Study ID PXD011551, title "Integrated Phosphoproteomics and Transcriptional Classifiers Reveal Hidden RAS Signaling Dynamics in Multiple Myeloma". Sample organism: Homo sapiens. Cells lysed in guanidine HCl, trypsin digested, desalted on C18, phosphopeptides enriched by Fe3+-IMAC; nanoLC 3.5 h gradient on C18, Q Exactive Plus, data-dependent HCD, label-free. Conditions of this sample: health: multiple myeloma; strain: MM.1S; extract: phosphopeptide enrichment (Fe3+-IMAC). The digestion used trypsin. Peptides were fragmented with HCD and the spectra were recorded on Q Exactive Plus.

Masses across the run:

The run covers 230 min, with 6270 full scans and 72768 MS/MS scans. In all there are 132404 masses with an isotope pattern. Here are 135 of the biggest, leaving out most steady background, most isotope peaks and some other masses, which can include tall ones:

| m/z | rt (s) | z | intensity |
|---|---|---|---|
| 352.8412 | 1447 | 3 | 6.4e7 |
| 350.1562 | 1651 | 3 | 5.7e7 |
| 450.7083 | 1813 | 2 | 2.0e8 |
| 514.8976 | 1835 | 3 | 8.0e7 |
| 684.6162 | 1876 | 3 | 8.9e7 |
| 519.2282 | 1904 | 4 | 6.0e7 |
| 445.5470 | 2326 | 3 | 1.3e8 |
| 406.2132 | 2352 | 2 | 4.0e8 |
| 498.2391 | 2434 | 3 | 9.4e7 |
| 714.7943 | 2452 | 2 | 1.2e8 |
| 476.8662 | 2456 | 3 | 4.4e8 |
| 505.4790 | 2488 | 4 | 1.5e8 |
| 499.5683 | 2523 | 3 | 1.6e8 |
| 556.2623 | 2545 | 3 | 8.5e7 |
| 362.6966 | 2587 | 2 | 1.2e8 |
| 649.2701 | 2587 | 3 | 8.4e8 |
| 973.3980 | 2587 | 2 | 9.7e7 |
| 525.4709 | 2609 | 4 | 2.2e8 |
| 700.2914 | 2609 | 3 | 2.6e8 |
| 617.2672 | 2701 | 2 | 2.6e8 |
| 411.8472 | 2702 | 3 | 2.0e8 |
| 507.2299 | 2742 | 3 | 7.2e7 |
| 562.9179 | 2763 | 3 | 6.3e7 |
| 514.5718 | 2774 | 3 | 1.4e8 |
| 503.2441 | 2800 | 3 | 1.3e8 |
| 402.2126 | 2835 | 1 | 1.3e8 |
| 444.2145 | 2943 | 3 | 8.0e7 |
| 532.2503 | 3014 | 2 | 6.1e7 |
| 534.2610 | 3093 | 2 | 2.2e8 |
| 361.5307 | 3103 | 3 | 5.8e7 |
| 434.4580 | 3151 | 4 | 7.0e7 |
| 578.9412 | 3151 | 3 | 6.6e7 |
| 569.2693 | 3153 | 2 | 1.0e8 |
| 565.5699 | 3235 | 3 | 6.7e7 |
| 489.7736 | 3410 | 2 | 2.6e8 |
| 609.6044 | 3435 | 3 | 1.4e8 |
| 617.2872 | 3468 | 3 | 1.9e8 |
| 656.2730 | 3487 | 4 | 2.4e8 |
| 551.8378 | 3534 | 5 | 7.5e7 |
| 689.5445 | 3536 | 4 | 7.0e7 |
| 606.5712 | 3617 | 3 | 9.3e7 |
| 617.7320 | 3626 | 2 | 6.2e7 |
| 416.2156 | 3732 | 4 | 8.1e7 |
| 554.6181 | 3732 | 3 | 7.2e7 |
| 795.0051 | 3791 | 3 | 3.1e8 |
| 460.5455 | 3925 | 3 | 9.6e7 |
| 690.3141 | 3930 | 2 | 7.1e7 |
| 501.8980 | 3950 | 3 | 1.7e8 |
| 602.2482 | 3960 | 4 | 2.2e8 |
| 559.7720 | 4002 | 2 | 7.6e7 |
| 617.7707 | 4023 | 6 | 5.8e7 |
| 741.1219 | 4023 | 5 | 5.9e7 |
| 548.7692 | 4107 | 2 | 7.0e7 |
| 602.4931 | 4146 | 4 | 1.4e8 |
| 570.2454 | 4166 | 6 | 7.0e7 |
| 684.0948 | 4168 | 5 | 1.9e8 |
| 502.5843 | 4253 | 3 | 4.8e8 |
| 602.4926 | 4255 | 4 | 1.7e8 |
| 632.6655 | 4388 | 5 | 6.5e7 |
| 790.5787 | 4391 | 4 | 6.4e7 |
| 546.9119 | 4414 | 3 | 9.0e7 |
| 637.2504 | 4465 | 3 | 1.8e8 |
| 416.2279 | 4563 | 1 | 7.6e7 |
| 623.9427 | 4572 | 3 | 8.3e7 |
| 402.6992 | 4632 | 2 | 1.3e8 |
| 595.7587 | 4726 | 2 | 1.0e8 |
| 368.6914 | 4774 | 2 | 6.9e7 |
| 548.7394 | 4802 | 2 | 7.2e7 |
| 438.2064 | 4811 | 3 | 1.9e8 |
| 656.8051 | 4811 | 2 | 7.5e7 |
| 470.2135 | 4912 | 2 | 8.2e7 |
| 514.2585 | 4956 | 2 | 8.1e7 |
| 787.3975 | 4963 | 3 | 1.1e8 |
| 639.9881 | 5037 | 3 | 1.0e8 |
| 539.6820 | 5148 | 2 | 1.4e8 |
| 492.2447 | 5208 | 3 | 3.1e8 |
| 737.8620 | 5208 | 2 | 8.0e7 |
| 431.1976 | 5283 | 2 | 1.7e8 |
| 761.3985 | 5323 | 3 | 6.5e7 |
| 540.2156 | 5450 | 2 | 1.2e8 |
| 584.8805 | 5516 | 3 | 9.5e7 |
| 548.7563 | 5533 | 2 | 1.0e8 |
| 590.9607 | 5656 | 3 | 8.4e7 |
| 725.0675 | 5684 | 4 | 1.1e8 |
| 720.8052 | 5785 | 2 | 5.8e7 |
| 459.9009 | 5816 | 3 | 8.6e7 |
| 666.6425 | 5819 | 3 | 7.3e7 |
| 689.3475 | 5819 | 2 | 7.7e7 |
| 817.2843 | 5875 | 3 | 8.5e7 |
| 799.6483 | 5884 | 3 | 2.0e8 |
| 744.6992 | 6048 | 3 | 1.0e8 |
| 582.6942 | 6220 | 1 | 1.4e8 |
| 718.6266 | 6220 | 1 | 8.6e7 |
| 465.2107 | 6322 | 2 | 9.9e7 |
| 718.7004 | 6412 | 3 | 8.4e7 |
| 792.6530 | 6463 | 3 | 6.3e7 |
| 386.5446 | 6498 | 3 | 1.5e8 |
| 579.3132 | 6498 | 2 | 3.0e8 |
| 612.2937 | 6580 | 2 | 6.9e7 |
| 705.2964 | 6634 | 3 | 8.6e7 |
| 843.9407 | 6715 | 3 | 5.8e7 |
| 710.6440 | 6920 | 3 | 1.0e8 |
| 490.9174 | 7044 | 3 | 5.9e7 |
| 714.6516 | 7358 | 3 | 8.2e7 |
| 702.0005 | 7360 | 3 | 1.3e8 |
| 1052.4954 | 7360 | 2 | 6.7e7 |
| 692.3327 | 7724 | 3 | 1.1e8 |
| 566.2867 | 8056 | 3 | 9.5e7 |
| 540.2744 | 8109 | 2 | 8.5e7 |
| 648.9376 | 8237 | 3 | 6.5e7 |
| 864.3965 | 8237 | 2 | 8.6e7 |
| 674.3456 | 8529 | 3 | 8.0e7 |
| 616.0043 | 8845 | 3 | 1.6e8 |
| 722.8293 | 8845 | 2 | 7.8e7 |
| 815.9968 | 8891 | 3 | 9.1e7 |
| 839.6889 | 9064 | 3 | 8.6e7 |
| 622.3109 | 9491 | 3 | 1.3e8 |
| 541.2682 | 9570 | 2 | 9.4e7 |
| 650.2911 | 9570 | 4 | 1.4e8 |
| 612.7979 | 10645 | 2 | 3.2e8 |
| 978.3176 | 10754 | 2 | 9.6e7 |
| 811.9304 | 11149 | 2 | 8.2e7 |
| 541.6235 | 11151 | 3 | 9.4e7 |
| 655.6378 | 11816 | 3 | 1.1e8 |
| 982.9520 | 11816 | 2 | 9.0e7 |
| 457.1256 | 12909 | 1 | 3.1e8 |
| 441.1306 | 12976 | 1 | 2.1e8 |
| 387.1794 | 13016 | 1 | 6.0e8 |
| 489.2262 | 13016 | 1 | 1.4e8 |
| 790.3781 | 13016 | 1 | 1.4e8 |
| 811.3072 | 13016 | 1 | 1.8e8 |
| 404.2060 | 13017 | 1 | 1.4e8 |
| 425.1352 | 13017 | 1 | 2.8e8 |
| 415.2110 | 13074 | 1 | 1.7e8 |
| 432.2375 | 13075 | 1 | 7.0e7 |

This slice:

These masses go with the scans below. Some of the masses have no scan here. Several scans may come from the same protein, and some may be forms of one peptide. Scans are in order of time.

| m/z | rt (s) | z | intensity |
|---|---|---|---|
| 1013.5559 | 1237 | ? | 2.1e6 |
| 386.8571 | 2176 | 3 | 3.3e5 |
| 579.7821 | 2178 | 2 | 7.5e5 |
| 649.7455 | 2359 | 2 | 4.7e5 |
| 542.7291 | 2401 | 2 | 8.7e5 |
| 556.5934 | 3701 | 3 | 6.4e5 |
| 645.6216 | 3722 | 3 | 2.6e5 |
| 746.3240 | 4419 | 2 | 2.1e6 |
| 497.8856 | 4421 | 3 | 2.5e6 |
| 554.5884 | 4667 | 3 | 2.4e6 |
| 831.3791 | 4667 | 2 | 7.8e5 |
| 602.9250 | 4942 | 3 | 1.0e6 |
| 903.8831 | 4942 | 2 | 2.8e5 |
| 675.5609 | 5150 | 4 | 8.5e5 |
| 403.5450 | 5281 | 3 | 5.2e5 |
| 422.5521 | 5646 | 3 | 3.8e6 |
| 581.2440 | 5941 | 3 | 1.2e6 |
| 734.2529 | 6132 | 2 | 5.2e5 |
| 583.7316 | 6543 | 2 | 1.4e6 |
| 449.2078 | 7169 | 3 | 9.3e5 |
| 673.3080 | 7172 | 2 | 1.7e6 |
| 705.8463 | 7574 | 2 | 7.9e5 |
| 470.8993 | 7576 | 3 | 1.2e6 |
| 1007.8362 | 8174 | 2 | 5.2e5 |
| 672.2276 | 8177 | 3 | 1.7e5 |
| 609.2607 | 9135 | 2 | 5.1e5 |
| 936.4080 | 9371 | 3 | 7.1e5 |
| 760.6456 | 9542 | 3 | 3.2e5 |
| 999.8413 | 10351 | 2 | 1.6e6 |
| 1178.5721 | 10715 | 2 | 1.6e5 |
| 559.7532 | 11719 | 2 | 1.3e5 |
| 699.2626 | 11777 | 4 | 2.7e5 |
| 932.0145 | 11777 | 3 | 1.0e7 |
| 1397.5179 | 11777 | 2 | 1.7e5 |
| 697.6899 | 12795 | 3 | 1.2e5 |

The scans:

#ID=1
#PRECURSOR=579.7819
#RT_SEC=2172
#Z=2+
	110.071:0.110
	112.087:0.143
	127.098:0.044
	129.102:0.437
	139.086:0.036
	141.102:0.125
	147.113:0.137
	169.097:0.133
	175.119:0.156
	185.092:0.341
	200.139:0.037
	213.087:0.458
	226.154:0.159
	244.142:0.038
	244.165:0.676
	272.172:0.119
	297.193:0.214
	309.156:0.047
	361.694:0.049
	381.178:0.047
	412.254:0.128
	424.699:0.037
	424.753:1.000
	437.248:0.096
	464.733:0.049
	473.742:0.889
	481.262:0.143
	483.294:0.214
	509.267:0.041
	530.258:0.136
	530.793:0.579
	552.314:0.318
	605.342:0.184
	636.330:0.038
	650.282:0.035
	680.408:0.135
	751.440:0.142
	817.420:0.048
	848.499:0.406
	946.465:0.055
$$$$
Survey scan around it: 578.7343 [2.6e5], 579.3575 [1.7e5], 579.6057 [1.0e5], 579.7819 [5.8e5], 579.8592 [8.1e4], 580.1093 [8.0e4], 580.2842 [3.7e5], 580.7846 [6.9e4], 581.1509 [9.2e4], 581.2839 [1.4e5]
Ions assigned:
y_1+ +K 147.113
y_2+ +P 244.165
y_4+ +PA 412.254
y_5+ +A 483.294
y_6+ +S[Phospho] 650.282
y_9+ +PAK 946.465
y_9++ 473.742
b_2+ +PD 213.087
b_4+ +PA 381.178
b_5+ +K 509.267
y_1-H2O+ 129.102
y_2-H2O+ 226.154
y_3-H2O+ 297.193
y_6-H3PO4+ 552.314
y_7-H3PO4+ 680.408
y_8-H3PO4+ 751.440
y_9-H3PO4+ 848.499
y_9-H3PO4++ 424.753
y_9-H2O++ 464.733
b_9-H3PO4+ 817.420
a_2+ 185.092
parent-H3PO4++ 530.793
int PA-CO 141.102
int PA 169.097
int AK 200.139
Peptide call: PDPAKS[Phospho]APAPK
Confidence: confident
From: Histone H2B type 1-H (H2BC9, Q93079) (or a close relative)

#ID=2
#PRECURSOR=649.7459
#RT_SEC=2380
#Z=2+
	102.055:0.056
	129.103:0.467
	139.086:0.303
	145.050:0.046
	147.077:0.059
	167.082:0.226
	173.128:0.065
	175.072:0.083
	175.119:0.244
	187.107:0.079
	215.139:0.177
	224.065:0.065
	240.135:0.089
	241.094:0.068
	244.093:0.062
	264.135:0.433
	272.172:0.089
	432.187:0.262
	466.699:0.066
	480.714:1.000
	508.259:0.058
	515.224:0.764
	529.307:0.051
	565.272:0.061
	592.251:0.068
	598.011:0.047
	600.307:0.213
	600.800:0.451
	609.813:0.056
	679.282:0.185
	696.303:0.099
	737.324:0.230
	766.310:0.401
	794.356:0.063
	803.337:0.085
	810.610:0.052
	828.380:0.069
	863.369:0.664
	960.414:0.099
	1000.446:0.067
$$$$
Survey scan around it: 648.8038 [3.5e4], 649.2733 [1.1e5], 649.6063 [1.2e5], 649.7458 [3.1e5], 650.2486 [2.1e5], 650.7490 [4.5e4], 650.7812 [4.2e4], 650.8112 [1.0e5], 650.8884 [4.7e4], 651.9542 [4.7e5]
Ions assigned:
y_1+ +R 175.119
y_5+ 592.251
y_6+ +S 679.282
y_7+ +S 766.310
y_8+ +P 863.369
y_8++ 432.187
y_9+ +P 960.414
y_9++ 480.714
y_10-H3PO4++ 515.224
b_3-H3PO4+ 241.094
int SS-CO 147.077
int SS 175.072
Imm-E 102.055
Peptide call: GNS[Phospho]PPSSGEAC[Carbamidomethyl]R
Confidence: confident
From: N-alpha-acetyltransferase 10 (NAA10, P41227)

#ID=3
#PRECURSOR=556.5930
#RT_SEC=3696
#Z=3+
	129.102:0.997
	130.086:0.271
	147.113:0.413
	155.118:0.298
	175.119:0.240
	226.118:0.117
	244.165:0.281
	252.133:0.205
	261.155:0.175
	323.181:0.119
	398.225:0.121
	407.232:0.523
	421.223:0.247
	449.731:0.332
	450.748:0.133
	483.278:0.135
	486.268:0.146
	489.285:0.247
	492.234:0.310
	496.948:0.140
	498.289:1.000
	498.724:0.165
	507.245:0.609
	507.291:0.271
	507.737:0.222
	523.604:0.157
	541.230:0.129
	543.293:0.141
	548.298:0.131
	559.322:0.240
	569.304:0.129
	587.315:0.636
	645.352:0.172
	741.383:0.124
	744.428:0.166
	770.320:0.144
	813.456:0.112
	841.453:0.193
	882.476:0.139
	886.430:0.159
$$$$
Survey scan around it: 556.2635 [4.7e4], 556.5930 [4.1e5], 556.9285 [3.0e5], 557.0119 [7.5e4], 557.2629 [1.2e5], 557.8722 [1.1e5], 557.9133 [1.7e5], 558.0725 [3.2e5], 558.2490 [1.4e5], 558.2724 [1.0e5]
Ions assigned:
y_1+ +K 147.113
y_2+ +N 261.155
y_5+ +STV 548.298
y_6+ +P 645.352
y_6++ 323.181
y_10++ 541.230
b_4+ 486.268
b_5+ +T 587.315
b_7+ +PG 741.383
y_1-H2O+ 129.102
y_1-NH3+ 130.086
y_9-H3PO4+ 886.430
y_10-H3PO4++ 492.234
b_5-H2O+ 569.304
Peptide call: LRESTPGDS[Phospho]PSTVNK
Confidence: confident
From: Ubiquitin-associated protein 2 (UBAP2, Q5T6F2)

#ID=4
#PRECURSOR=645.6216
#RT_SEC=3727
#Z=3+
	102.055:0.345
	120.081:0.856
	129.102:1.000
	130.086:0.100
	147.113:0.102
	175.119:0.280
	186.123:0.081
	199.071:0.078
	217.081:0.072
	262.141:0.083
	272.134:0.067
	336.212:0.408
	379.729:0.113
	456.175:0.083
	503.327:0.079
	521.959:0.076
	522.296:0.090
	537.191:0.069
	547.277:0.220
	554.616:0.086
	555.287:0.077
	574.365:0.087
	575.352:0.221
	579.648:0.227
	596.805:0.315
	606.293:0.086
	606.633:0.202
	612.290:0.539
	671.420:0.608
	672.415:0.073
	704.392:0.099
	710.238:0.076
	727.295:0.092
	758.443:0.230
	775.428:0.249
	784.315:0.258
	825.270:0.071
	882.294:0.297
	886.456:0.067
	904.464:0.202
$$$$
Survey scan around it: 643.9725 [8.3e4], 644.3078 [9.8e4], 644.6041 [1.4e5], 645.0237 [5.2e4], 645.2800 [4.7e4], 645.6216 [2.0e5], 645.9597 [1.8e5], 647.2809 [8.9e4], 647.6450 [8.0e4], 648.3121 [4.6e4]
Ions assigned:
y_1+ +R 175.119
y_4+ +SLK 503.327
y_5+ +A 574.365
y_6+ +P 671.420
y_6++ 336.212
y_7+ +S 758.443
y_7++ 379.729
Imm-E 102.055
Peptide call: KS[Phospho]TSMDSGSSESPASLKR
Confidence: doubtful
Other candidates: KSTS[Phospho]MDSGSSESPASLKR - doubtful; KSTSMDSGS[Phospho]SESPASLKR - doubtful; KSTSMDS[Phospho]GSSESPASLKR - doubtful
The fragments leave the site open.
From: Intersectin-1 (ITSN1, Q15811), if the peptide is right

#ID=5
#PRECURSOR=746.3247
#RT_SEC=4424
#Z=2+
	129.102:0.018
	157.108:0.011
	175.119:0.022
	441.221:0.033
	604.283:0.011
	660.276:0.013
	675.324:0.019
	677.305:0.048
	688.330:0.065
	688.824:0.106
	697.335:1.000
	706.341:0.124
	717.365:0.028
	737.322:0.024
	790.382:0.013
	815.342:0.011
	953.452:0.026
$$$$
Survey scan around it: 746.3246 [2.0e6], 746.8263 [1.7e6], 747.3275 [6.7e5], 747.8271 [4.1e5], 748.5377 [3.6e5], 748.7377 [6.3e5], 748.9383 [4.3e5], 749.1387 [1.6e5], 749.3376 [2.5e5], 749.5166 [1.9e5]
Ions assigned:
y_1+ +R 175.119
y_6+ 677.305
y_7+ +I 790.382
y_8+ +Y 953.452
b_6+ 815.342
y_1-H2O+ 157.108
y_6-NH3+ 660.276
b_4-H3PO4+ 441.221
b_5-H3PO4+ 604.283
b_6-H3PO4+ 717.365
parent-H3PO4++ 697.335
parent-H2O++ 737.322
Peptide call: RSQS[Phospho]YIPTSGC[Carbamidomethyl]R
Confidence: tentative
Other candidates: RS[Phospho]QSYIPTSGC[Carbamidomethyl]R - tentative
The fragments leave the site open.
From: Pleckstrin homology domain-containing family A member 2 (PLEKHA2, Q9HB19)

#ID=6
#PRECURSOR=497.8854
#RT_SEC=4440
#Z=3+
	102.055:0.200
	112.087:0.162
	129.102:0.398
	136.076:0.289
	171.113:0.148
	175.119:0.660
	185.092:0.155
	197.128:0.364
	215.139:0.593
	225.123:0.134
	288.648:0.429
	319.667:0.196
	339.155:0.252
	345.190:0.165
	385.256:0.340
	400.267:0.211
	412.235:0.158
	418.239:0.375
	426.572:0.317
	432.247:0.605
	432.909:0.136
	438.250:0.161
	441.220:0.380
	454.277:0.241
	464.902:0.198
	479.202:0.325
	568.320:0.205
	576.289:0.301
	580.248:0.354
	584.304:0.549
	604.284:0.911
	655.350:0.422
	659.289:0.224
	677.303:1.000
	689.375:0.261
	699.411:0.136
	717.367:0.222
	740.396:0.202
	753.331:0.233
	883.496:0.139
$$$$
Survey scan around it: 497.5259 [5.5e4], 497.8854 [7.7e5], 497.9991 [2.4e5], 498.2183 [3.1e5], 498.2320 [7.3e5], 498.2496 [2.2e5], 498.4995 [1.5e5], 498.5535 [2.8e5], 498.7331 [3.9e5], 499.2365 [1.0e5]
Ions assigned:
y_1+ +R 175.119
y_4+ +SGC[Carbamidomethyl] 479.202
y_5+ +T 580.248
y_6+ +P 677.303
y_6++ 339.155
y_6-H2O+ 659.289
b_4-H3PO4+ 441.220
b_5-H3PO4+ 604.284
b_6-H3PO4+ 717.367
Imm-R-NH3 112.087
Imm-Y 136.076
Peptide call: RSQS[Phospho]YIPTSGC[Carbamidomethyl]R
Confidence: leaning
Other candidates: RS[Phospho]QSYIPTSGC[Carbamidomethyl]R - doubtful
The fragments leave the site open.
From: Pleckstrin homology domain-containing family A member 2 (PLEKHA2, Q9HB19)

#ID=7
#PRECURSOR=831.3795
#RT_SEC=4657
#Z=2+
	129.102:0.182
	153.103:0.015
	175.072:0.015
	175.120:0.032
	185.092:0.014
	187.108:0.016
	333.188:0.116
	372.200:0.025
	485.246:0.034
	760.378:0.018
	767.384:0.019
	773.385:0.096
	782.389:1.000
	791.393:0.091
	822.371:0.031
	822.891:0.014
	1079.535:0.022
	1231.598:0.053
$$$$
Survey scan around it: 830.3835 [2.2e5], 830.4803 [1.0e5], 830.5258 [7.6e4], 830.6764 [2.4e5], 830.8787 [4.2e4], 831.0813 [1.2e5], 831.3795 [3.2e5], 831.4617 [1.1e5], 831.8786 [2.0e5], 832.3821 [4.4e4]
Ions assigned:
y_1+ +R 175.120
y_3+ +GT 333.188
y_11+ 1079.535
b_5-H3PO4+ 485.246
b_13-H3PO4+ 1231.598
parent-H3PO4++ 782.389
parent-H2O++ 822.371
int SS 175.072
int SV 187.108
Peptide call: SRTAS[Phospho]GSSVTSLDGTR
Confidence: doubtful
Other candidates: S[Phospho]RTASGSSVTSLDGTR - doubtful; SRT[Phospho]ASGSSVTSLDGTR - doubtful
The fragments leave the site open.
From: Protein NDRG1 (NDRG1, Q92597), if the peptide is right

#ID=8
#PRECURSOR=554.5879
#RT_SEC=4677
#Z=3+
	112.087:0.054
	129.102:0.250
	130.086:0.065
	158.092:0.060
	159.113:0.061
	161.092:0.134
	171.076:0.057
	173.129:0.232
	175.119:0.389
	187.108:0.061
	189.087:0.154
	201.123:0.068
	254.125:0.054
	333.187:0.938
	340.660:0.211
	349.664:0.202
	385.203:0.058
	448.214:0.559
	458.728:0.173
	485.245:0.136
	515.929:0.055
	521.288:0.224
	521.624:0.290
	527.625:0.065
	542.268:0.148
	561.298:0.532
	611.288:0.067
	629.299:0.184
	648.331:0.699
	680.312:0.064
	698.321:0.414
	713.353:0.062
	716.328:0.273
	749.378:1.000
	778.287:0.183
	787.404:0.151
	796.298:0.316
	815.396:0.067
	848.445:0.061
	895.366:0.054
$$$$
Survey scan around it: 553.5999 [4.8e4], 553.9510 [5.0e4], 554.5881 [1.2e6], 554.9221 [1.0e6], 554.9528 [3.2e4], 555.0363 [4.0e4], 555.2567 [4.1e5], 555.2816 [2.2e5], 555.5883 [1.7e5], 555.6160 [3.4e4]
Ions assigned:
y_1+ +R 175.119
y_3+ +GT 333.187
y_4+ +D 448.214
y_5+ +L 561.298
y_6+ +S 648.331
y_7+ +T 749.378
y_8+ +V 848.445
y_1-NH3+ 158.092
b_5-H3PO4+ 485.245
b_6-H3PO4+ 542.268
b_7-H3PO4+ 629.299
b_8-H3PO4+ 716.328
b_8-H2O+ 796.298
b_9-H3PO4+ 815.396
b_9-H2O+ 895.366
b_10-H3PO4++ 458.728
int SV-CO 159.113
int TS-CO 161.092
int TS-H2O 171.076
int VT-CO 173.129
int SV 187.108
int TS 189.087
int VT 201.123
Imm-R-NH3 112.087
Peptide call: SRTAS[Phospho]GSSVTSLDGTR
Confidence: tentative
Other candidates: S[Phospho]RTASGSSVTSLDGTR - doubtful; SRT[Phospho]ASGSSVTSLDGTR - doubtful
The fragments leave the site open.
From: Protein NDRG1 (NDRG1, Q92597)

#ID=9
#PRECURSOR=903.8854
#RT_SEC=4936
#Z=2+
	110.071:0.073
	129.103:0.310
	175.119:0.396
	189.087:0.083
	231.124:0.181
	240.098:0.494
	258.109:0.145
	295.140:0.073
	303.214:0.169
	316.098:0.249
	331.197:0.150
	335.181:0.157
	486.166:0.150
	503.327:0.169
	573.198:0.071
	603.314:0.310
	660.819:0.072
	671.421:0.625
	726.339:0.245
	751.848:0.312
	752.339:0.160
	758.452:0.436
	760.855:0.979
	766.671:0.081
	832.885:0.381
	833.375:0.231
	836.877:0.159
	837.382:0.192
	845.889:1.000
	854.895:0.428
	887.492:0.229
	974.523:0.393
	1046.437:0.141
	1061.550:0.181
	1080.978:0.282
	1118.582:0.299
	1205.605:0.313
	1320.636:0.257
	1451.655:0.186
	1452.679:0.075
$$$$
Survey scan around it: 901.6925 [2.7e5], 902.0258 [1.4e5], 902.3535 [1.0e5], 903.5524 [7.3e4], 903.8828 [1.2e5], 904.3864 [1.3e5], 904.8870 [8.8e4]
Ions assigned:
y_1+ +R 175.119
y_2+ +K 303.214
y_4+ +SL 503.327
y_6+ +PA 671.421
y_7+ +S 758.452
y_8+ +E 887.492
y_9+ +S 974.523
y_10+ +S 1061.550
y_11+ +G 1118.582
y_12+ +S 1205.605
y_12++ 603.314
y_13+ +D 1320.636
y_13++ 660.819
y_14+ +M 1451.655
y_14++ 726.339
b_2+ +ST 189.087
y_15-H3PO4++ 760.855
b_3-H3PO4+ 258.109
parent-H3PO4++ 854.895
Peptide call: STS[Phospho]MDSGSSESPASLKR
Confidence: confident
From: Intersectin-1 (ITSN1, Q15811)

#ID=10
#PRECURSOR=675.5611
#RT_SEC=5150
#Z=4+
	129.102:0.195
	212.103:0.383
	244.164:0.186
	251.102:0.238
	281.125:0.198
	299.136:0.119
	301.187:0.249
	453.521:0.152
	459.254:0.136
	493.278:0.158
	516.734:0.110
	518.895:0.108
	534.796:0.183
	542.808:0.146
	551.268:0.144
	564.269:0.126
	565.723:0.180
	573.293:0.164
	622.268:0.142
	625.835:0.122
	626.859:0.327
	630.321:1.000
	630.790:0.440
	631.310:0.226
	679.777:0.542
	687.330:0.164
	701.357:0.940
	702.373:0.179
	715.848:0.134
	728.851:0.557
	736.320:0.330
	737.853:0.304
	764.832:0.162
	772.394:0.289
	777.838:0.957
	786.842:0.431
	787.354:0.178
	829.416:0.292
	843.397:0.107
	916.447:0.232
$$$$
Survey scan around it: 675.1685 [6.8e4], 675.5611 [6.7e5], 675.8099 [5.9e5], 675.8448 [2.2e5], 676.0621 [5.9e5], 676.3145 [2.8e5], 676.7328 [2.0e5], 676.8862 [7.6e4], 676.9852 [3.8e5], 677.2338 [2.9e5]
Ions assigned:
y_2+ +PK 244.164
y_3+ +G 301.187
y_5+ +SA 459.254
y_6+ +N 573.293
y_7+ +G 630.321
y_8+ +A 701.357
y_9+ +A 772.394
y_10+ +G 829.416
y_11+ +S 916.447
y_13++ +PN 564.269
y_16++ +DIT 728.851
b_10++ 565.723
b_11++ +L 622.268
b_12++ +D 679.777
b_12+++ 453.521
b_13++ +I 736.320
b_14++ +T 786.842
y_1-H2O+ 129.102
b_5-H3PO4+ 551.268
b_10-H3PO4++ 516.734
b_12-H3PO4++ 630.790
b_13-H3PO4++ 687.330
b_14-H3PO4++ 737.853
b_14-H2O++ 777.838
b_16-H3PO4++ 843.397
int PN 212.103
int PNS-H2O 281.125
int PNS 299.136
Peptide call: SRS[Phospho]HTSEGAHLDITPNSGAAGNSAGPK
Confidence: tentative
Other candidates: SRSHTS[Phospho]EGAHLDITPNSGAAGNSAGPK - doubtful; SRSHT[Phospho]SEGAHLDITPNSGAAGNSAGPK - doubtful; S[Phospho]RSHTSEGAHLDITPNSGAAGNSAGPK - doubtful
The fragments leave the site open.
From: Protein NDRG1 (NDRG1, Q92597)

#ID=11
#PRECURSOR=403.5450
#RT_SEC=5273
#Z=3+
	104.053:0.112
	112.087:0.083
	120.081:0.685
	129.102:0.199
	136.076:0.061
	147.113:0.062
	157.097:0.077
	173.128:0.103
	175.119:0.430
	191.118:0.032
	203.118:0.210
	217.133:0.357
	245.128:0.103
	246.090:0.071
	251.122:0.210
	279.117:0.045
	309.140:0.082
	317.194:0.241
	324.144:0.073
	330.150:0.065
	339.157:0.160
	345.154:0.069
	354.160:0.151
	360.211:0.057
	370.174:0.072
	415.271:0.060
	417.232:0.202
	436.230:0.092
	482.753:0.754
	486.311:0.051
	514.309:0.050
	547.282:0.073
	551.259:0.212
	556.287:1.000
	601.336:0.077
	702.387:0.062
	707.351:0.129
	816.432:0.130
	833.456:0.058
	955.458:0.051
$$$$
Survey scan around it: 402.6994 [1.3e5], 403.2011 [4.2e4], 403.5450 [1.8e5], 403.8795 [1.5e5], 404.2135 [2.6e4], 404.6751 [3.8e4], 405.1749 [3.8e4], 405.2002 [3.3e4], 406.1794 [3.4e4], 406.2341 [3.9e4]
Ions assigned:
y_1+ +R 175.119
y_6++ 360.211
y_7+ +N 833.456
y_7++ 417.232
y_8++ +M 482.753
y_9++ +F 556.287
b_2+ +PF 245.128
y_4-NH3+ 514.309
y_5-NH3+ 601.336
y_6-NH3+ 702.387
y_7-NH3+ 816.432
y_9-H2O++ 547.282
a_2+ 217.133
int MN 246.090
int FM-CO 251.122
int FM 279.117
Imm-M 104.053
Imm-R-NH3 112.087
Imm-F 120.081
Peptide call: PFMNTSSLRR
Confidence: confident
From: Double-strand break repair protein MRE11 (MRE11, P49959)

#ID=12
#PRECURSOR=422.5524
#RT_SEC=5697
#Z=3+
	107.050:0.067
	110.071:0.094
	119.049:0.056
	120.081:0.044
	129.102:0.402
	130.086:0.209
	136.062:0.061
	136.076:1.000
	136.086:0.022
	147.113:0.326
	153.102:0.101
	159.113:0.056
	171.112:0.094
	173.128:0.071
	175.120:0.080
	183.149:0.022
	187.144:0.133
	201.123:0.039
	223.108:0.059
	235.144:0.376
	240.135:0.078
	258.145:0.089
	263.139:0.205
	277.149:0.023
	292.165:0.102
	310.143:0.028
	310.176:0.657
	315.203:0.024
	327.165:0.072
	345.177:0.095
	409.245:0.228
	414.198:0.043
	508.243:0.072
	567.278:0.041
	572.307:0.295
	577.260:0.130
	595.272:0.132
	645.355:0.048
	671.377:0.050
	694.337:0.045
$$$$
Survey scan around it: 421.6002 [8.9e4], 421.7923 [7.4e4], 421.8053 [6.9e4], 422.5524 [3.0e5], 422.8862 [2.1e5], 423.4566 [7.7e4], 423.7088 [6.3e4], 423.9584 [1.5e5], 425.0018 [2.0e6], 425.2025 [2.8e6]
Ions assigned:
y_1+ +K 147.113
y_2+ +Y 310.176
y_3+ +V 409.245
y_4+ +Y 572.307
y_5+ +V 671.377
b_2+ +KE 258.145
b_3+ +S 345.177
b_4+ +Y 508.243
b_5+ +S 595.272
b_6+ +V 694.337
y_1-H2O+ 129.102
y_1-NH3+ 130.086
y_2-H2O+ 292.165
b_2-H2O+ 240.135
b_3-H2O+ 327.165
b_5-H2O+ 577.260
a_5+ 567.278
int VY-CO 235.144
int VY 263.139
Imm-Y 136.076
Peptide call: KESYSVYVYK
Confidence: confident
From: Histone H2B type 1-H (H2BC9, Q93079) (or a close relative)

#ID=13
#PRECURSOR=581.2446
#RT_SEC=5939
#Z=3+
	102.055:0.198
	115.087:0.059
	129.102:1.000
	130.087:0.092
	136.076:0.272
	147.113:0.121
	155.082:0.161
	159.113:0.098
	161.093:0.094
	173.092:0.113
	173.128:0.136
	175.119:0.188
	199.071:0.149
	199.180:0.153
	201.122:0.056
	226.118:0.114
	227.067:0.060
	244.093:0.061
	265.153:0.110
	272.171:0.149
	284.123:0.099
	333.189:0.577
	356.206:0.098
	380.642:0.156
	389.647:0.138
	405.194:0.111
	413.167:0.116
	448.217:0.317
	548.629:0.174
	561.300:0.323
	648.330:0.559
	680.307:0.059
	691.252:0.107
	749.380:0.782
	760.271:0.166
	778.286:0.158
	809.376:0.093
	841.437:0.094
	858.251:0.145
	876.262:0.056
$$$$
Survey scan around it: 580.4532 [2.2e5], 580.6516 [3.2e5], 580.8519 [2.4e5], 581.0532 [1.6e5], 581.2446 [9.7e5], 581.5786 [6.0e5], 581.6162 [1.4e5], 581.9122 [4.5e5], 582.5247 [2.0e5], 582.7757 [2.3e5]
Ions assigned:
y_1+ +R 175.119
y_3+ +GT 333.189
y_4+ +D 448.217
y_5+ +L 561.300
y_6+ +S 648.330
y_7+ +T 749.380
b_8-H2O+ 876.262
Peptide call: S[Phospho]RTAS[Phospho]GSSVTSLDGTR
Confidence: doubtful
Other candidates: SRTAS[Phospho]GS[Phospho]SVTSLDGTR - doubtful; S[Phospho]RTASGS[Phospho]SVTSLDGTR - doubtful; SRTAS[Phospho]GSS[Phospho]VTSLDGTR - doubtful
The fragments leave the site open.
From: Protein NDRG1 (NDRG1, Q92597), if the peptide is right

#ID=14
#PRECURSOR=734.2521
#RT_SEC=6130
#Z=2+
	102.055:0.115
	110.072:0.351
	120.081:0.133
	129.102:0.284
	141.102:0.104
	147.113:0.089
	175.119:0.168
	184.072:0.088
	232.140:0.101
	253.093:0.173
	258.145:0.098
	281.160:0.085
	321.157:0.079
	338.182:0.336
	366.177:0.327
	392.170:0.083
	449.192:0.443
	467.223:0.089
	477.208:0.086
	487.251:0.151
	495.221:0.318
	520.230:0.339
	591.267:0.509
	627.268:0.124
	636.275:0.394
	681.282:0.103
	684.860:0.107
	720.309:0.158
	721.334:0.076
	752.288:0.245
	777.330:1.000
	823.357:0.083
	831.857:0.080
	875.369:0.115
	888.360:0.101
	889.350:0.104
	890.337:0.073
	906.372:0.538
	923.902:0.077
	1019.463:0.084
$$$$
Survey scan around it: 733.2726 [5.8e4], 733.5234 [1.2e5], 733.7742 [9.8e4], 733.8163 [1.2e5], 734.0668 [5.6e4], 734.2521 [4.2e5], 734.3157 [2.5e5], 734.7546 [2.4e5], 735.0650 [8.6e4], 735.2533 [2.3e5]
Ions assigned:
y_1+ +R 175.119
y_2+ +G 232.140
y_3+ +C[Carbamidomethyl] 392.170
y_4+ +G 449.192
y_5+ +A 520.230
y_6+ +A 591.267
y_7+ +E 720.309
y_8+ +G 777.330
y_9+ +E 906.372
y_10+ +L 1019.463
y_9-H2O+ 888.360
y_9-NH3+ 889.350
b_3-H3PO4+ 184.072
Imm-E 102.055
Peptide call: GS[Phospho]GS[Phospho]LEGEAAGC[Carbamidomethyl]GR
Confidence: confident
From: Rho GTPase-activating protein 30 (ARHGAP30, Q7Z6I6)

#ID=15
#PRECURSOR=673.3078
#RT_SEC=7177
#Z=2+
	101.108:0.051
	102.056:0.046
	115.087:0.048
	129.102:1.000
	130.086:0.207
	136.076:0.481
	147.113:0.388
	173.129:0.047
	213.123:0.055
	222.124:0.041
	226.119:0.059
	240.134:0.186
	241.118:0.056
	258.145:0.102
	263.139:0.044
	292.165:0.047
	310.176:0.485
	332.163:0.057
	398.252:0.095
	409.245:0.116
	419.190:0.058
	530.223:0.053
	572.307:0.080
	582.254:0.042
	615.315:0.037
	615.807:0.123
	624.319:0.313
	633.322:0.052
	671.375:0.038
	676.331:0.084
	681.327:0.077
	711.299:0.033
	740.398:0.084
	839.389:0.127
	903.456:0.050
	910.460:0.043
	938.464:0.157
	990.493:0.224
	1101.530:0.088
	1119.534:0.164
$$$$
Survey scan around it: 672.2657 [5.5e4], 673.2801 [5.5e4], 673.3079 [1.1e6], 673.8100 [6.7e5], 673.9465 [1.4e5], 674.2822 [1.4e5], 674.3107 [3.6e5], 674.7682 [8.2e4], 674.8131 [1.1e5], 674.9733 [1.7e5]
Compared with scan 12, the neutral mass is about 79.97 Da heavier. Recurring here: scan 12's b_2+, y_1+, y_2+, y_3+, y_4+ and y_5+.
Ions assigned:
y_1+ +K 147.113
y_2+ +Y 310.176
y_3+ +V 409.245
y_4+ +Y 572.307
y_5+ +V 671.375
b_2+ +KE 258.145
y_1-H2O+ 129.102
y_1-NH3+ 130.086
y_2-H2O+ 292.165
y_6-H3PO4+ 740.398
y_7-H3PO4+ 903.456
y_8-H3PO4+ 990.493
y_9-H3PO4+ 1119.534
b_2-H2O+ 240.134
b_2-NH3+ 241.118
b_6-H3PO4+ 676.331
b_7-H3PO4+ 839.389
b_8-H3PO4+ 938.464
b_9-H3PO4+ 1101.530
a_1+ 101.108
parent-H3PO4++ 624.319
int VY 263.139
Imm-E 102.056
Imm-Y 136.076
Peptide call: KESYS[Phospho]VYVYK
Confidence: fairly confident
From: Histone H2B type 1-H (H2BC9, Q93079) (or a close relative)

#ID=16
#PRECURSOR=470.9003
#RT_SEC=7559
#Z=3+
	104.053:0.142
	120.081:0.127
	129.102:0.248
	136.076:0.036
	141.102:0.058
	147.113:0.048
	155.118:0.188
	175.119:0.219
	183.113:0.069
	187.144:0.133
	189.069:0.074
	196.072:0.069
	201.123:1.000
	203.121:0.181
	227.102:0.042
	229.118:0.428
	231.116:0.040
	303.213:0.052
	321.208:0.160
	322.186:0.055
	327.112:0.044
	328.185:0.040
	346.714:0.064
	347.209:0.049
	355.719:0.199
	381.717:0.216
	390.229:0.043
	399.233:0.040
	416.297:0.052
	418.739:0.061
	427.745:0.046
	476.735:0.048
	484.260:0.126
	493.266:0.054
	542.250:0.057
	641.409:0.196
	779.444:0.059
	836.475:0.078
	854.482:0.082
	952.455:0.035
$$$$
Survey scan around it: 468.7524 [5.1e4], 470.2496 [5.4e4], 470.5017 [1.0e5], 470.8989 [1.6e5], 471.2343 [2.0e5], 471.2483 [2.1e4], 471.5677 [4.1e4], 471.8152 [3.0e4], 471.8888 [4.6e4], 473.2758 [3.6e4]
Ions assigned:
y_1+ +R 175.119
y_2+ +K 303.213
y_3+ +L 416.297
y_5+ +PQ 641.409
y_5++ 321.208
y_8+ +GSS[Phospho] 952.455
y_8++ 476.735
y_9++ +M 542.250
b_2+ +DL 229.118
b_3+ +V 328.185
y_6-H3PO4++ 355.719
y_7-H3PO4++ 399.233
y_8-H3PO4+ 854.482
y_8-H3PO4++ 427.745
y_9-H3PO4++ 493.266
a_2+ 201.123
int MG 189.069
int VM-CO 203.121
int VM 231.116
Imm-M 104.053
Peptide call: DLVMGSS[Phospho]PQLKR
Confidence: fairly confident
From: Ankyrin repeat domain-containing protein SOWAHC (SOWAHC, Q53LP3)

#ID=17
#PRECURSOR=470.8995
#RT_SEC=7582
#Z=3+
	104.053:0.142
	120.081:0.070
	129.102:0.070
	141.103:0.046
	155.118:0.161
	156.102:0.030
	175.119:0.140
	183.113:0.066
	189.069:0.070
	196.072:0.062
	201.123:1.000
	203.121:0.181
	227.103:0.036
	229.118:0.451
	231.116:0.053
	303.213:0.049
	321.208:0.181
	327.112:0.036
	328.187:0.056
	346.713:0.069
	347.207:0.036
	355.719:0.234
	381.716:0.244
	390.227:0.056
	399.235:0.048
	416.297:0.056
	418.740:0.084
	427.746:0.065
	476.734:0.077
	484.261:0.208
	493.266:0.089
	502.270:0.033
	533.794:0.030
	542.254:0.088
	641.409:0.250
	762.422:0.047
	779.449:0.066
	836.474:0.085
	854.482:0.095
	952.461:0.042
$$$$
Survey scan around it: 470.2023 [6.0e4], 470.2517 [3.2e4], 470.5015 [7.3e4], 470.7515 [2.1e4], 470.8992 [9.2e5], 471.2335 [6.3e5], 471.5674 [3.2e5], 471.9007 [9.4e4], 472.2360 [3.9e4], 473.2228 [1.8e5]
The same precursor as scan 16 and at about the same time. Shared peaks include scan 16's y_1+, y_2+, y_3+, y_5+, y_5++, y_8+, y_8++ and y_9++.
Ions assigned:
y_1+ +R 175.119
y_2+ +K 303.213
y_3+ +L 416.297
y_5+ +PQ 641.409
y_5++ 321.208
y_8+ +GSS[Phospho] 952.461
y_8++ 476.734
y_9++ +M 542.254
b_2+ +DL 229.118
b_3+ +V 328.187
y_6-H3PO4++ 355.719
y_7-H3PO4++ 399.235
y_8-H3PO4+ 854.482
y_8-H3PO4++ 427.746
y_9-H3PO4++ 493.266
a_2+ 201.123
int MG 189.069
int VM-CO 203.121
int VM 231.116
Imm-M 104.053
Peptide call: DLVMGSS[Phospho]PQLKR
Confidence: confident
From: Ankyrin repeat domain-containing protein SOWAHC (SOWAHC, Q53LP3)

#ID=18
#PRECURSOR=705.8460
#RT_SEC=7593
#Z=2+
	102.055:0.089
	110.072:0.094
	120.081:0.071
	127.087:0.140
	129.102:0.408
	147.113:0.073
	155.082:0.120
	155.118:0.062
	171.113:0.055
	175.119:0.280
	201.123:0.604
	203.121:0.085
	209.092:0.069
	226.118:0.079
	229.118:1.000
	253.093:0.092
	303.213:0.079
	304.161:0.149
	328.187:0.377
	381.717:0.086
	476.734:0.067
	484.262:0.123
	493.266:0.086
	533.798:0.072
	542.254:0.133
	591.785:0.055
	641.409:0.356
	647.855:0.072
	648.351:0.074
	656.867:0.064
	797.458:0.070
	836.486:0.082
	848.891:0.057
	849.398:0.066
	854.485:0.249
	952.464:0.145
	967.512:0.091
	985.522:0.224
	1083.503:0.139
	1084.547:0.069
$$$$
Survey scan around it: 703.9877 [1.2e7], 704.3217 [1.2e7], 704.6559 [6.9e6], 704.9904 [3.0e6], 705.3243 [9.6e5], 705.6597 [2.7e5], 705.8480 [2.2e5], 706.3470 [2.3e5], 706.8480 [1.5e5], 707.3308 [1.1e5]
The same neutral mass as scan 17, in a different charge state and at about the same time. The peaks in common include scan 17's b_2+, b_3+, y_1+, y_2+, y_5+, y_8+, y_8++ and y_9++.
Ions assigned:
y_1+ +R 175.119
y_2+ +K 303.213
y_5+ +PQL 641.409
y_8+ +GSS[Phospho] 952.464
y_8++ 476.734
y_9+ +M 1083.503
y_9++ 542.254
y_10++ +V 591.785
b_2+ +DL 229.118
b_3+ +V 328.187
y_7-H3PO4+ 797.458
y_8-H3PO4+ 854.485
y_9-H3PO4+ 985.522
y_9-H3PO4++ 493.266
a_2+ 201.123
int PQ 226.118
Peptide call: DLVMGSS[Phospho]PQLKR
Confidence: fairly confident
Other candidates: DLVMGS[Phospho]SPQLKR - doubtful
The fragments leave the site open.
From: Ankyrin repeat domain-containing protein SOWAHC (SOWAHC, Q53LP3)

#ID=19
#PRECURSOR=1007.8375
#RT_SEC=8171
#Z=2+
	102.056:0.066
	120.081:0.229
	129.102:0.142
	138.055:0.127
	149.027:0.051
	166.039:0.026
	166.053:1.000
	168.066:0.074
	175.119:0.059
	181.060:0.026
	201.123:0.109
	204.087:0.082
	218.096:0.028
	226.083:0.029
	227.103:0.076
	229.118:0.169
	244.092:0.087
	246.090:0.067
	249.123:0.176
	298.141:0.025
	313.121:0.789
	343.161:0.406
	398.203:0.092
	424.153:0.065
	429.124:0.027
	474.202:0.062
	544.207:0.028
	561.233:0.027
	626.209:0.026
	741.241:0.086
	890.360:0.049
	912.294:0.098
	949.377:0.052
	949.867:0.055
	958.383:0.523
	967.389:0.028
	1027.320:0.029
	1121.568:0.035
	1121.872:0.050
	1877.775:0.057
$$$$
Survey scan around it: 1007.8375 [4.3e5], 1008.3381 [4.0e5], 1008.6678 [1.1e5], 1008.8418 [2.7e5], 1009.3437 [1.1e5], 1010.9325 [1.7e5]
Ions assigned:
y_1+ +M[Oxidation] 166.053
y_2+ +F 313.121
b_2+ +VE 229.118
b_3+ +N 343.161
b_4+ +M 474.202
b_5+ +S 561.233
b_8+ +SNQ 890.360
y_2-CH4SO+ 249.123
y_3-H2O+ 424.153
y_5-H3PO4+ 626.209
y_6-H3PO4+ 741.241
b_5-NH3+ 544.207
a_2+ 201.123
int NM-CO 218.096
int EN-H2O 226.083
int EN 244.092
int NM 246.090
Imm-E 102.056
Imm-F 120.081
Peptide call: VENMSSNQDGNDS[Phospho]DEFM[Oxidation]
Confidence: confident
From: Coiled-coil domain-containing protein 25 (CCDC25, Q86WR0)

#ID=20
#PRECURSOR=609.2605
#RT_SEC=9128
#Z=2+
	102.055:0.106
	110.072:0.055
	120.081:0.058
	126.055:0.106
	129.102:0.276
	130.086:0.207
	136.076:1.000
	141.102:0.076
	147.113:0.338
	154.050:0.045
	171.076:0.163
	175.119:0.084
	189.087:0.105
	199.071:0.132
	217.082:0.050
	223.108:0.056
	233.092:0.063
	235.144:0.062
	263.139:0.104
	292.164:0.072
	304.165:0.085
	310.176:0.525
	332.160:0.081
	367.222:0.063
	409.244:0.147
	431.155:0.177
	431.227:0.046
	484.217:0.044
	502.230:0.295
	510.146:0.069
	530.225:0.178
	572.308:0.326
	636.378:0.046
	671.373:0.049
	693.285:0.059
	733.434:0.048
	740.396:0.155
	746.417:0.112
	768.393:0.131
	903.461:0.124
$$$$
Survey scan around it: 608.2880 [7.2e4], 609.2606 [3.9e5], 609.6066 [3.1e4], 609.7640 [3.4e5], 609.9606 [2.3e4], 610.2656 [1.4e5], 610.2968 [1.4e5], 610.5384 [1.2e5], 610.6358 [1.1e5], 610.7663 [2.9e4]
Compared with scan 15, this peptide measures about 128.09 Da lighter. Shared peaks include scan 15's y_1+, y_2+, y_3+, y_4+ and y_5+.
Ions assigned:
y_1+ +K 147.113
y_2+ +Y 310.176
y_3+ +V 409.244
y_4+ +Y 572.308
y_5+ +V 671.373
b_2+ +ES 217.082
y_1-H2O+ 129.102
y_1-NH3+ 130.086
y_2-H2O+ 292.164
y_6-H3PO4+ 740.396
y_7-H3PO4+ 903.461
b_2-H2O+ 199.071
a_1+ 102.055
a_2+ 189.087
int VY-CO 235.144
int VY 263.139
Imm-Y 136.076
Peptide call: ESYS[Phospho]VYVYK
Confidence: confident
From: Histone H2B type 1-H (H2BC9, Q93079) (or a close relative)

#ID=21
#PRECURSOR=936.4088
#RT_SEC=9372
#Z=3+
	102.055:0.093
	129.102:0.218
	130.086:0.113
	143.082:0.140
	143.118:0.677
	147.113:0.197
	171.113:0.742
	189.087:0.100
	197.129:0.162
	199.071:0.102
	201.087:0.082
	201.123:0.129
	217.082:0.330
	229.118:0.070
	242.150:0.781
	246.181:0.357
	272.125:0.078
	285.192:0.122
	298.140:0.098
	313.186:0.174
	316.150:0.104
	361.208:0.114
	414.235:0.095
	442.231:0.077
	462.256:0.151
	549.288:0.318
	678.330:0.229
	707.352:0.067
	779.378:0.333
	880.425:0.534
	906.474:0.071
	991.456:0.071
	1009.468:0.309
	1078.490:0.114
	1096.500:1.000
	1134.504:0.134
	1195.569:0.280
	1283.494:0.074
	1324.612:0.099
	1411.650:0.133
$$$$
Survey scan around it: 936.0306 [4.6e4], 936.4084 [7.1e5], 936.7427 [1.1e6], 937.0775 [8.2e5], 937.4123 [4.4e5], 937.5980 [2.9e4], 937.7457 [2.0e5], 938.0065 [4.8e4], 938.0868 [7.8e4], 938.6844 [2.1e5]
Ions assigned:
y_1+ +K 147.113
y_2+ +V 246.181
y_3+ +D 361.208
y_4+ +T 462.256
y_5+ +S 549.288
y_6+ +E 678.330
y_7+ +T 779.378
y_8+ +T 880.425
y_9+ +E 1009.468
y_10+ +S 1096.500
y_11+ +V 1195.569
y_12+ +E 1324.612
y_13+ +S 1411.650
b_2+ +GL 171.113
b_3+ +A 242.150
b_4+ +A 313.186
b_5+ +E 442.231
y_1-H2O+ 129.102
y_1-NH3+ 130.086
y_9-H2O+ 991.456
y_10-H2O+ 1078.490
y_22-H3PO4++ 1134.504
a_2+ 143.118
a_4+ 285.192
a_5+ 414.235
int AA 143.082
int ST 189.087
int SE-H2O 199.071
int AE 201.087
int LS 201.123
int SE 217.082
int DL 229.118
int AAE 272.125
int DLS-H2O 298.140
int DLS 316.150
Imm-E 102.055
Peptide call: GLAAEDS[Phospho]GGDSKDLSEVSETTESTDVK
Confidence: tentative
Other candidates: GLAAEDSGGDS[Phospho]KDLSEVSETTESTDVK - tentative
The fragments leave the site open.
From: N-alpha-acetyltransferase 10 (NAA10, P41227)

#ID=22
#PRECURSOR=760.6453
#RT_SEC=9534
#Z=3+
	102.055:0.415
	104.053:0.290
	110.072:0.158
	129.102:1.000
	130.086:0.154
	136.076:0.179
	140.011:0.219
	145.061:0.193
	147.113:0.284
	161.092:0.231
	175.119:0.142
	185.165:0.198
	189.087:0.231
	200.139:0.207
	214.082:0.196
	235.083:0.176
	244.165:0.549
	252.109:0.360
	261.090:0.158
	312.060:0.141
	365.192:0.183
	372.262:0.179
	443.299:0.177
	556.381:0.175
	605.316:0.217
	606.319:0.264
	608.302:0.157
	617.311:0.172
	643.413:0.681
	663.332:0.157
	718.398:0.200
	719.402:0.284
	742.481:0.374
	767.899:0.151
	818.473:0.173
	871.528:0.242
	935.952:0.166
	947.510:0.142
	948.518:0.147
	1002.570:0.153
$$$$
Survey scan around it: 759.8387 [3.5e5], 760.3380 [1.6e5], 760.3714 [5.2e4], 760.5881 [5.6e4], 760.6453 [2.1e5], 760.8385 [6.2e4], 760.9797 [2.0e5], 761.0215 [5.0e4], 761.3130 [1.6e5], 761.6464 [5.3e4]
Ions assigned:
y_1+ +K 147.113
y_2+ +P 244.165
y_3+ +K 372.262
y_4+ +A 443.299
y_5+ +L 556.381
y_6+ +S 643.413
y_7+ +V 742.481
y_8+ +E 871.528
y_9+ +M 1002.570
b_2+ +SG 145.061
b_3+ +S[Phospho] 312.060
y_1-H2O+ 129.102
y_1-NH3+ 130.086
y_18-H3PO4++ 935.952
b_3-H3PO4+ 214.082
int AK 200.139
int EM 261.090
Imm-E 102.055
Imm-M 104.053
Peptide call: SGS[Phospho]PSDNS[Phospho]GAEEMEVSLAKPK
Confidence: tentative
Other candidates: SGS[Phospho]PS[Phospho]DNSGAEEMEVSLAKPK - tentative
The fragments leave the site open.
From: RAC-alpha serine/threonine-protein kinase (AKT1, P31749)

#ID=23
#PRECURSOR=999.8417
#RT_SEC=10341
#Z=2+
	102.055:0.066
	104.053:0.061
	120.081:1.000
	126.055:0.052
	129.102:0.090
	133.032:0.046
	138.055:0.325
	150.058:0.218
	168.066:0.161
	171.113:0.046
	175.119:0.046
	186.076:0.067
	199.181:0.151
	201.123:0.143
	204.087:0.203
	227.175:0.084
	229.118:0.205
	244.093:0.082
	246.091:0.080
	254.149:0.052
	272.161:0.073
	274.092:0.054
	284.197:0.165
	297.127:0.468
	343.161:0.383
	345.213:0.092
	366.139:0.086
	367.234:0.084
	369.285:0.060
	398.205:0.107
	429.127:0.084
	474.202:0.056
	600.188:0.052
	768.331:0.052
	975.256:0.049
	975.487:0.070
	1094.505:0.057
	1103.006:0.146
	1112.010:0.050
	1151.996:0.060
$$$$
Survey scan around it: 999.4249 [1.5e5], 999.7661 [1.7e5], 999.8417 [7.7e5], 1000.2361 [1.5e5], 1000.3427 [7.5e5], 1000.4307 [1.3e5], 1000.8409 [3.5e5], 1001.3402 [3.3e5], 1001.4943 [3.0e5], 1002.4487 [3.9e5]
Ions assigned:
y_1+ +M 150.058
y_2+ +F 297.127
b_2+ +VE 229.118
b_3+ +N 343.161
b_4+ +M 474.202
a_2+ 201.123
int EN 244.093
int NM 246.091
Imm-E 102.055
Imm-M 104.053
Imm-F 120.081
Peptide call: VENMSSNQDGNDS[Phospho]DEFM
Confidence: tentative
Other candidates: VENMSS[Phospho]NQDGNDSDEFM - doubtful; VENMS[Phospho]SNQDGNDSDEFM - doubtful
The fragments leave the site open.
From: Coiled-coil domain-containing protein 25 (CCDC25, Q86WR0)

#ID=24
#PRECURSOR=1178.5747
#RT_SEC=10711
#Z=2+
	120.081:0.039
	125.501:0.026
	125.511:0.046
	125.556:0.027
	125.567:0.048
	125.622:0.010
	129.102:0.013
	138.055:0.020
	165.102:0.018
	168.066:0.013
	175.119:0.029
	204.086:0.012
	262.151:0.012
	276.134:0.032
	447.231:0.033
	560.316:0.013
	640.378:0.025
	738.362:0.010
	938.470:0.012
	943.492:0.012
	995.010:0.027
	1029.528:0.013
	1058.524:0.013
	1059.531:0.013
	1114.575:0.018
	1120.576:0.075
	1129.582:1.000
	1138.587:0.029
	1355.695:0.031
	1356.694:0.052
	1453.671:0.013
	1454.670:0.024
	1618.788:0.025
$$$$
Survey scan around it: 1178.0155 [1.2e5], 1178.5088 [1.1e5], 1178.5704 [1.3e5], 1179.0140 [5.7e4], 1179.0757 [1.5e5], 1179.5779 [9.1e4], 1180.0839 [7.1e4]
Ions assigned:
y_1+ +R 175.119
y_16+ 1618.788
y_18++ +TR 938.470
y_19++ +L 995.010
b_6+ 738.362
y_20-H3PO4++ 1029.528
b_6-H3PO4+ 640.378
parent-H3PO4++ 1129.582
Peptide call: SIS[Phospho]LTRPGSSSLSSGPNSILC[Carbamidomethyl]R
Confidence: tentative
Other candidates: S[Phospho]ISLTRPGSSSLSSGPNSILC[Carbamidomethyl]R - doubtful
The fragments leave the site open.
From: Pleckstrin homology domain-containing family A member 2 (PLEKHA2, Q9HB19), if the peptide is right

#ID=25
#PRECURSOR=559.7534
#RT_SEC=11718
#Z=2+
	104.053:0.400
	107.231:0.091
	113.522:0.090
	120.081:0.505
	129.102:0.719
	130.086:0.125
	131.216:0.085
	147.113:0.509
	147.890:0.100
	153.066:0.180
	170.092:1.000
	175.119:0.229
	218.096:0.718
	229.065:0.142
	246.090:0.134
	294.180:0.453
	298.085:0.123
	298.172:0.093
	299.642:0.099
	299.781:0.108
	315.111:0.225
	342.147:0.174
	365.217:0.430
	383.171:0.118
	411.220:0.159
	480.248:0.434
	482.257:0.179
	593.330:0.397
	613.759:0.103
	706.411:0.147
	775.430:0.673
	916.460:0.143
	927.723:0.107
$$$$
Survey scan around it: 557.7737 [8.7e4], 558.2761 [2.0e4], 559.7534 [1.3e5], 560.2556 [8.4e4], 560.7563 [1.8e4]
Ions assigned:
y_1+ +K 147.113
y_2+ +F 294.180
y_3+ +A 365.217
y_4+ +D 480.248
y_5+ +I 593.330
y_6+ +I 706.411
b_2+ +NM 246.090
y_1-H2O+ 129.102
y_1-NH3+ 130.086
y_7-H3PO4+ 775.430
b_2-NH3+ 229.065
b_3-H3PO4+ 315.111
a_2+ 218.096
Imm-M 104.053
Imm-F 120.081
Peptide call: NMS[Phospho]IIDAFK
Confidence: confident
From: Double-strand break repair protein MRE11 (MRE11, P49959)

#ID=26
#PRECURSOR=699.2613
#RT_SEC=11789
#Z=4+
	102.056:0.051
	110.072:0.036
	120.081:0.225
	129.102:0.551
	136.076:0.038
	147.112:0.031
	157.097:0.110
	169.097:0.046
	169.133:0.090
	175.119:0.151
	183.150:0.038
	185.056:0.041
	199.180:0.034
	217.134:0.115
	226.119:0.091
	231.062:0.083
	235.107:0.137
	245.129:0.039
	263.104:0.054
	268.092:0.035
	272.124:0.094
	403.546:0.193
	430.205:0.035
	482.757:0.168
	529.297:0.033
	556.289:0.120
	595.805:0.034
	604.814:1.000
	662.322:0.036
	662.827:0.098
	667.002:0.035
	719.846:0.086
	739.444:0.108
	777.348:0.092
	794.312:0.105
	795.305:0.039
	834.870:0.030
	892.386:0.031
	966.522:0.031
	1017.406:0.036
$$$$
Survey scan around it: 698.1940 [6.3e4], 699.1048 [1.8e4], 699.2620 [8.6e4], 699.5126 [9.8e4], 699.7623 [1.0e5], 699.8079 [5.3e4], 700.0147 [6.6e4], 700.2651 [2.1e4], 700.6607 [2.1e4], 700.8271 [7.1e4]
Compared with scan 11, this peptide measures about 1585.40 Da heavier. Recurring here: scan 11's y_1+, y_8++ and y_9++.
Ions assigned:
y_1+ +R 175.119
y_8++ 482.757
y_9++ +F 556.289
y_10++ +P 604.814
y_10+++ 403.546
y_11++ +D 662.322
y_12++ +D 719.846
y_13++ +D 777.348
y_14++ +D 834.870
y_15++ +D 892.386
b_2+ +GV 157.097
b_3+ +D 272.124
y_10-H2O++ 595.805
a_2+ 129.102
int PF-CO 217.134
int DD 231.062
int DF-CO 235.107
int PF 245.129
int DF 263.104
Imm-E 102.056
Imm-F 120.081
Peptide call: GVDFES[Phospho]S[Phospho]EDDDDDPFMNTSSLRR
Confidence: confident
From: Double-strand break repair protein MRE11 (MRE11, P49959)

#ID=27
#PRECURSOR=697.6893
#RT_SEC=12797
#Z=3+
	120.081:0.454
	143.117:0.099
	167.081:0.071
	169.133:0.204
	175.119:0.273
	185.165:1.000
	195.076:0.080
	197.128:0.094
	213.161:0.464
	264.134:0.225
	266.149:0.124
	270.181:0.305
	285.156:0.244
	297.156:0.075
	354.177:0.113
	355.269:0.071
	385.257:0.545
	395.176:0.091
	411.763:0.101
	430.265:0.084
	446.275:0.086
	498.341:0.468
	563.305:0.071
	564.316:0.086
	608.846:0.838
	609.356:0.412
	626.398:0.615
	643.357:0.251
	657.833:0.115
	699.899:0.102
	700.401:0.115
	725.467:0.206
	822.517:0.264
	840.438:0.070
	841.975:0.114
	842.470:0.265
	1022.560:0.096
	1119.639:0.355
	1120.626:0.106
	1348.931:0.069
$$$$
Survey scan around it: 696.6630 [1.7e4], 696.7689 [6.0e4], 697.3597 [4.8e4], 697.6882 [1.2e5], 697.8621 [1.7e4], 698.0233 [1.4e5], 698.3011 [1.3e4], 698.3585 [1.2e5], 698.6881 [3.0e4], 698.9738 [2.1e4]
Ions assigned:
y_1+ +R 175.119
y_3+ +PL 385.257
y_4+ +L 498.341
y_5+ +Q 626.398
y_6+ +V 725.467
y_7+ +P 822.517
y_7++ 411.763
y_11++ 657.833
b_2+ +LV 213.161
b_3+ +G 270.181
y_8-H3PO4++ 446.275
y_10-H3PO4+ 1119.639
y_11-H3PO4++ 608.846
a_2+ 185.165
int PV-CO 169.133
int PV 197.128
int GLN 285.156
Peptide call: LVGLNLS[Phospho]PPMS[Phospho]PVQLPLR
Confidence: confident
From: Spindle and centriole-associated protein 1 (SPICE1, Q8N0Z3)

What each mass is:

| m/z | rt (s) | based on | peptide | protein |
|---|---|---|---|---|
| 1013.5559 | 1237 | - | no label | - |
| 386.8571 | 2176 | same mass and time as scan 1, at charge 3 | PDPAKS[Phospho]APAPK | H2BC9 (or a close relative) |
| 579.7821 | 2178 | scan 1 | PDPAKS[Phospho]APAPK | H2BC9 (or a close relative) |
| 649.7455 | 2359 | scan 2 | GNS[Phospho]PPSSGEAC[Carbamidomethyl]R | NAA10 |
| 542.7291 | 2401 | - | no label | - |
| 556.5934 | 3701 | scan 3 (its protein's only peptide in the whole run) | LRESTPGDS[Phospho]PSTVNK | UBAP2 (rests on one peptide) |
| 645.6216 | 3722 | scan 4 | KS[Phospho]TSMDSGSSESPASLKR (only a guess) | ITSN1, if the peptide is right |
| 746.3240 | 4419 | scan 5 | RSQS[Phospho]YIPTSGC[Carbamidomethyl]R (site uncertain) | PLEKHA2 |
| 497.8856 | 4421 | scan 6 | RSQS[Phospho]YIPTSGC[Carbamidomethyl]R (site uncertain) | PLEKHA2 |
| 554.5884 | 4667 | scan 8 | SRTAS[Phospho]GSSVTSLDGTR (site uncertain) | NDRG1 |
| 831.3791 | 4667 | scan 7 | SRTAS[Phospho]GSSVTSLDGTR (only a guess) | NDRG1, if the peptide is right |
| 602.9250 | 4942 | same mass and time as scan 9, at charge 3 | STS[Phospho]MDSGSSESPASLKR | ITSN1 |
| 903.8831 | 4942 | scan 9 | STS[Phospho]MDSGSSESPASLKR | ITSN1 |
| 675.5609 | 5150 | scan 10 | SRS[Phospho]HTSEGAHLDITPNSGAAGNSAGPK (site uncertain) | NDRG1 |
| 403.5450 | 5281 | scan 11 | PFMNTSSLRR | MRE11 |
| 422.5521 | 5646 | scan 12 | KESYSVYVYK | H2BC9 (or a close relative) |
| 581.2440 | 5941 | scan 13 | S[Phospho]RTAS[Phospho]GSSVTSLDGTR (only a guess) | NDRG1, if the peptide is right |
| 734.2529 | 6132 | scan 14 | GS[Phospho]GS[Phospho]LEGEAAGC[Carbamidomethyl]GR | ARHGAP30 |
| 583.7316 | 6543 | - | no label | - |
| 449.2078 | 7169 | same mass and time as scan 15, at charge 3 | KESYS[Phospho]VYVYK | H2BC9 (or a close relative) |
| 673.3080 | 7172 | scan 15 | KESYS[Phospho]VYVYK | H2BC9 (or a close relative) |
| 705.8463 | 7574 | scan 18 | DLVMGSS[Phospho]PQLKR (site uncertain) | SOWAHC |
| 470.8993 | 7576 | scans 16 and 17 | DLVMGSS[Phospho]PQLKR | SOWAHC |
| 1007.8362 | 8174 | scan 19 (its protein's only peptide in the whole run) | VENMSSNQDGNDS[Phospho]DEFM[Oxidation] | CCDC25 (rests on one peptide) |
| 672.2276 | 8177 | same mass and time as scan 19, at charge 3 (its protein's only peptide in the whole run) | VENMSSNQDGNDS[Phospho]DEFM[Oxidation] | CCDC25 (rests on one peptide) |
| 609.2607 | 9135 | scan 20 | ESYS[Phospho]VYVYK | H2BC9 (or a close relative) |
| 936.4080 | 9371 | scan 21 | GLAAEDS[Phospho]GGDSKDLSEVSETTESTDVK (site uncertain) | NAA10 |
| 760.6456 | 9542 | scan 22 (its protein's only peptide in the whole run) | SGS[Phospho]PSDNS[Phospho]GAEEMEVSLAKPK (site uncertain) | AKT1 (rests on one peptide) |
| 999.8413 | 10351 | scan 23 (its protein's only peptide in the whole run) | VENMSSNQDGNDS[Phospho]DEFM (site uncertain) | CCDC25 (rests on one peptide) |
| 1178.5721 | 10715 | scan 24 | SIS[Phospho]LTRPGSSSLSSGPNSILC[Carbamidomethyl]R (only a guess) | PLEKHA2, if the peptide is right |
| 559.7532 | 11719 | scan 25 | NMS[Phospho]IIDAFK | MRE11 |
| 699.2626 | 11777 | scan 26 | GVDFES[Phospho]S[Phospho]EDDDDDPFMNTSSLRR | MRE11 |
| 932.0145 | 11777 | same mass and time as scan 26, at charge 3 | GVDFES[Phospho]S[Phospho]EDDDDDPFMNTSSLRR | MRE11 |
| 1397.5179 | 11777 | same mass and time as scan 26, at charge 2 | GVDFES[Phospho]S[Phospho]EDDDDDPFMNTSSLRR | MRE11 |
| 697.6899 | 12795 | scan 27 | LVGLNLS[Phospho]PPMS[Phospho]PVQLPLR | SPICE1 |

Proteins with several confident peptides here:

- Scans 1, 12, 15 and 20: 3 peptides of Histone H2B type 1-H (H2BC9, Q93079). These scans cover residues 2-12 and 35-44 of its 126 residues. Each could also come from a close relative.
- Scans 2 and 21: 2 peptides of N-alpha-acetyltransferase 10 (NAA10, P41227). These scans cover residues 184-195 and 199-225 of its 235 residues.
- Scans 8 and 10: 2 peptides of Protein NDRG1 (NDRG1, Q92597). These scans cover residues 326-341 and 362-388 of its 394 residues. Scans 7 and 13 may belong here too.
- Scans 11, 25 and 26: 3 peptides of Double-strand break repair protein MRE11 (MRE11, P49959). These scans cover residues 617-625 and 683-705 of its 708 residues.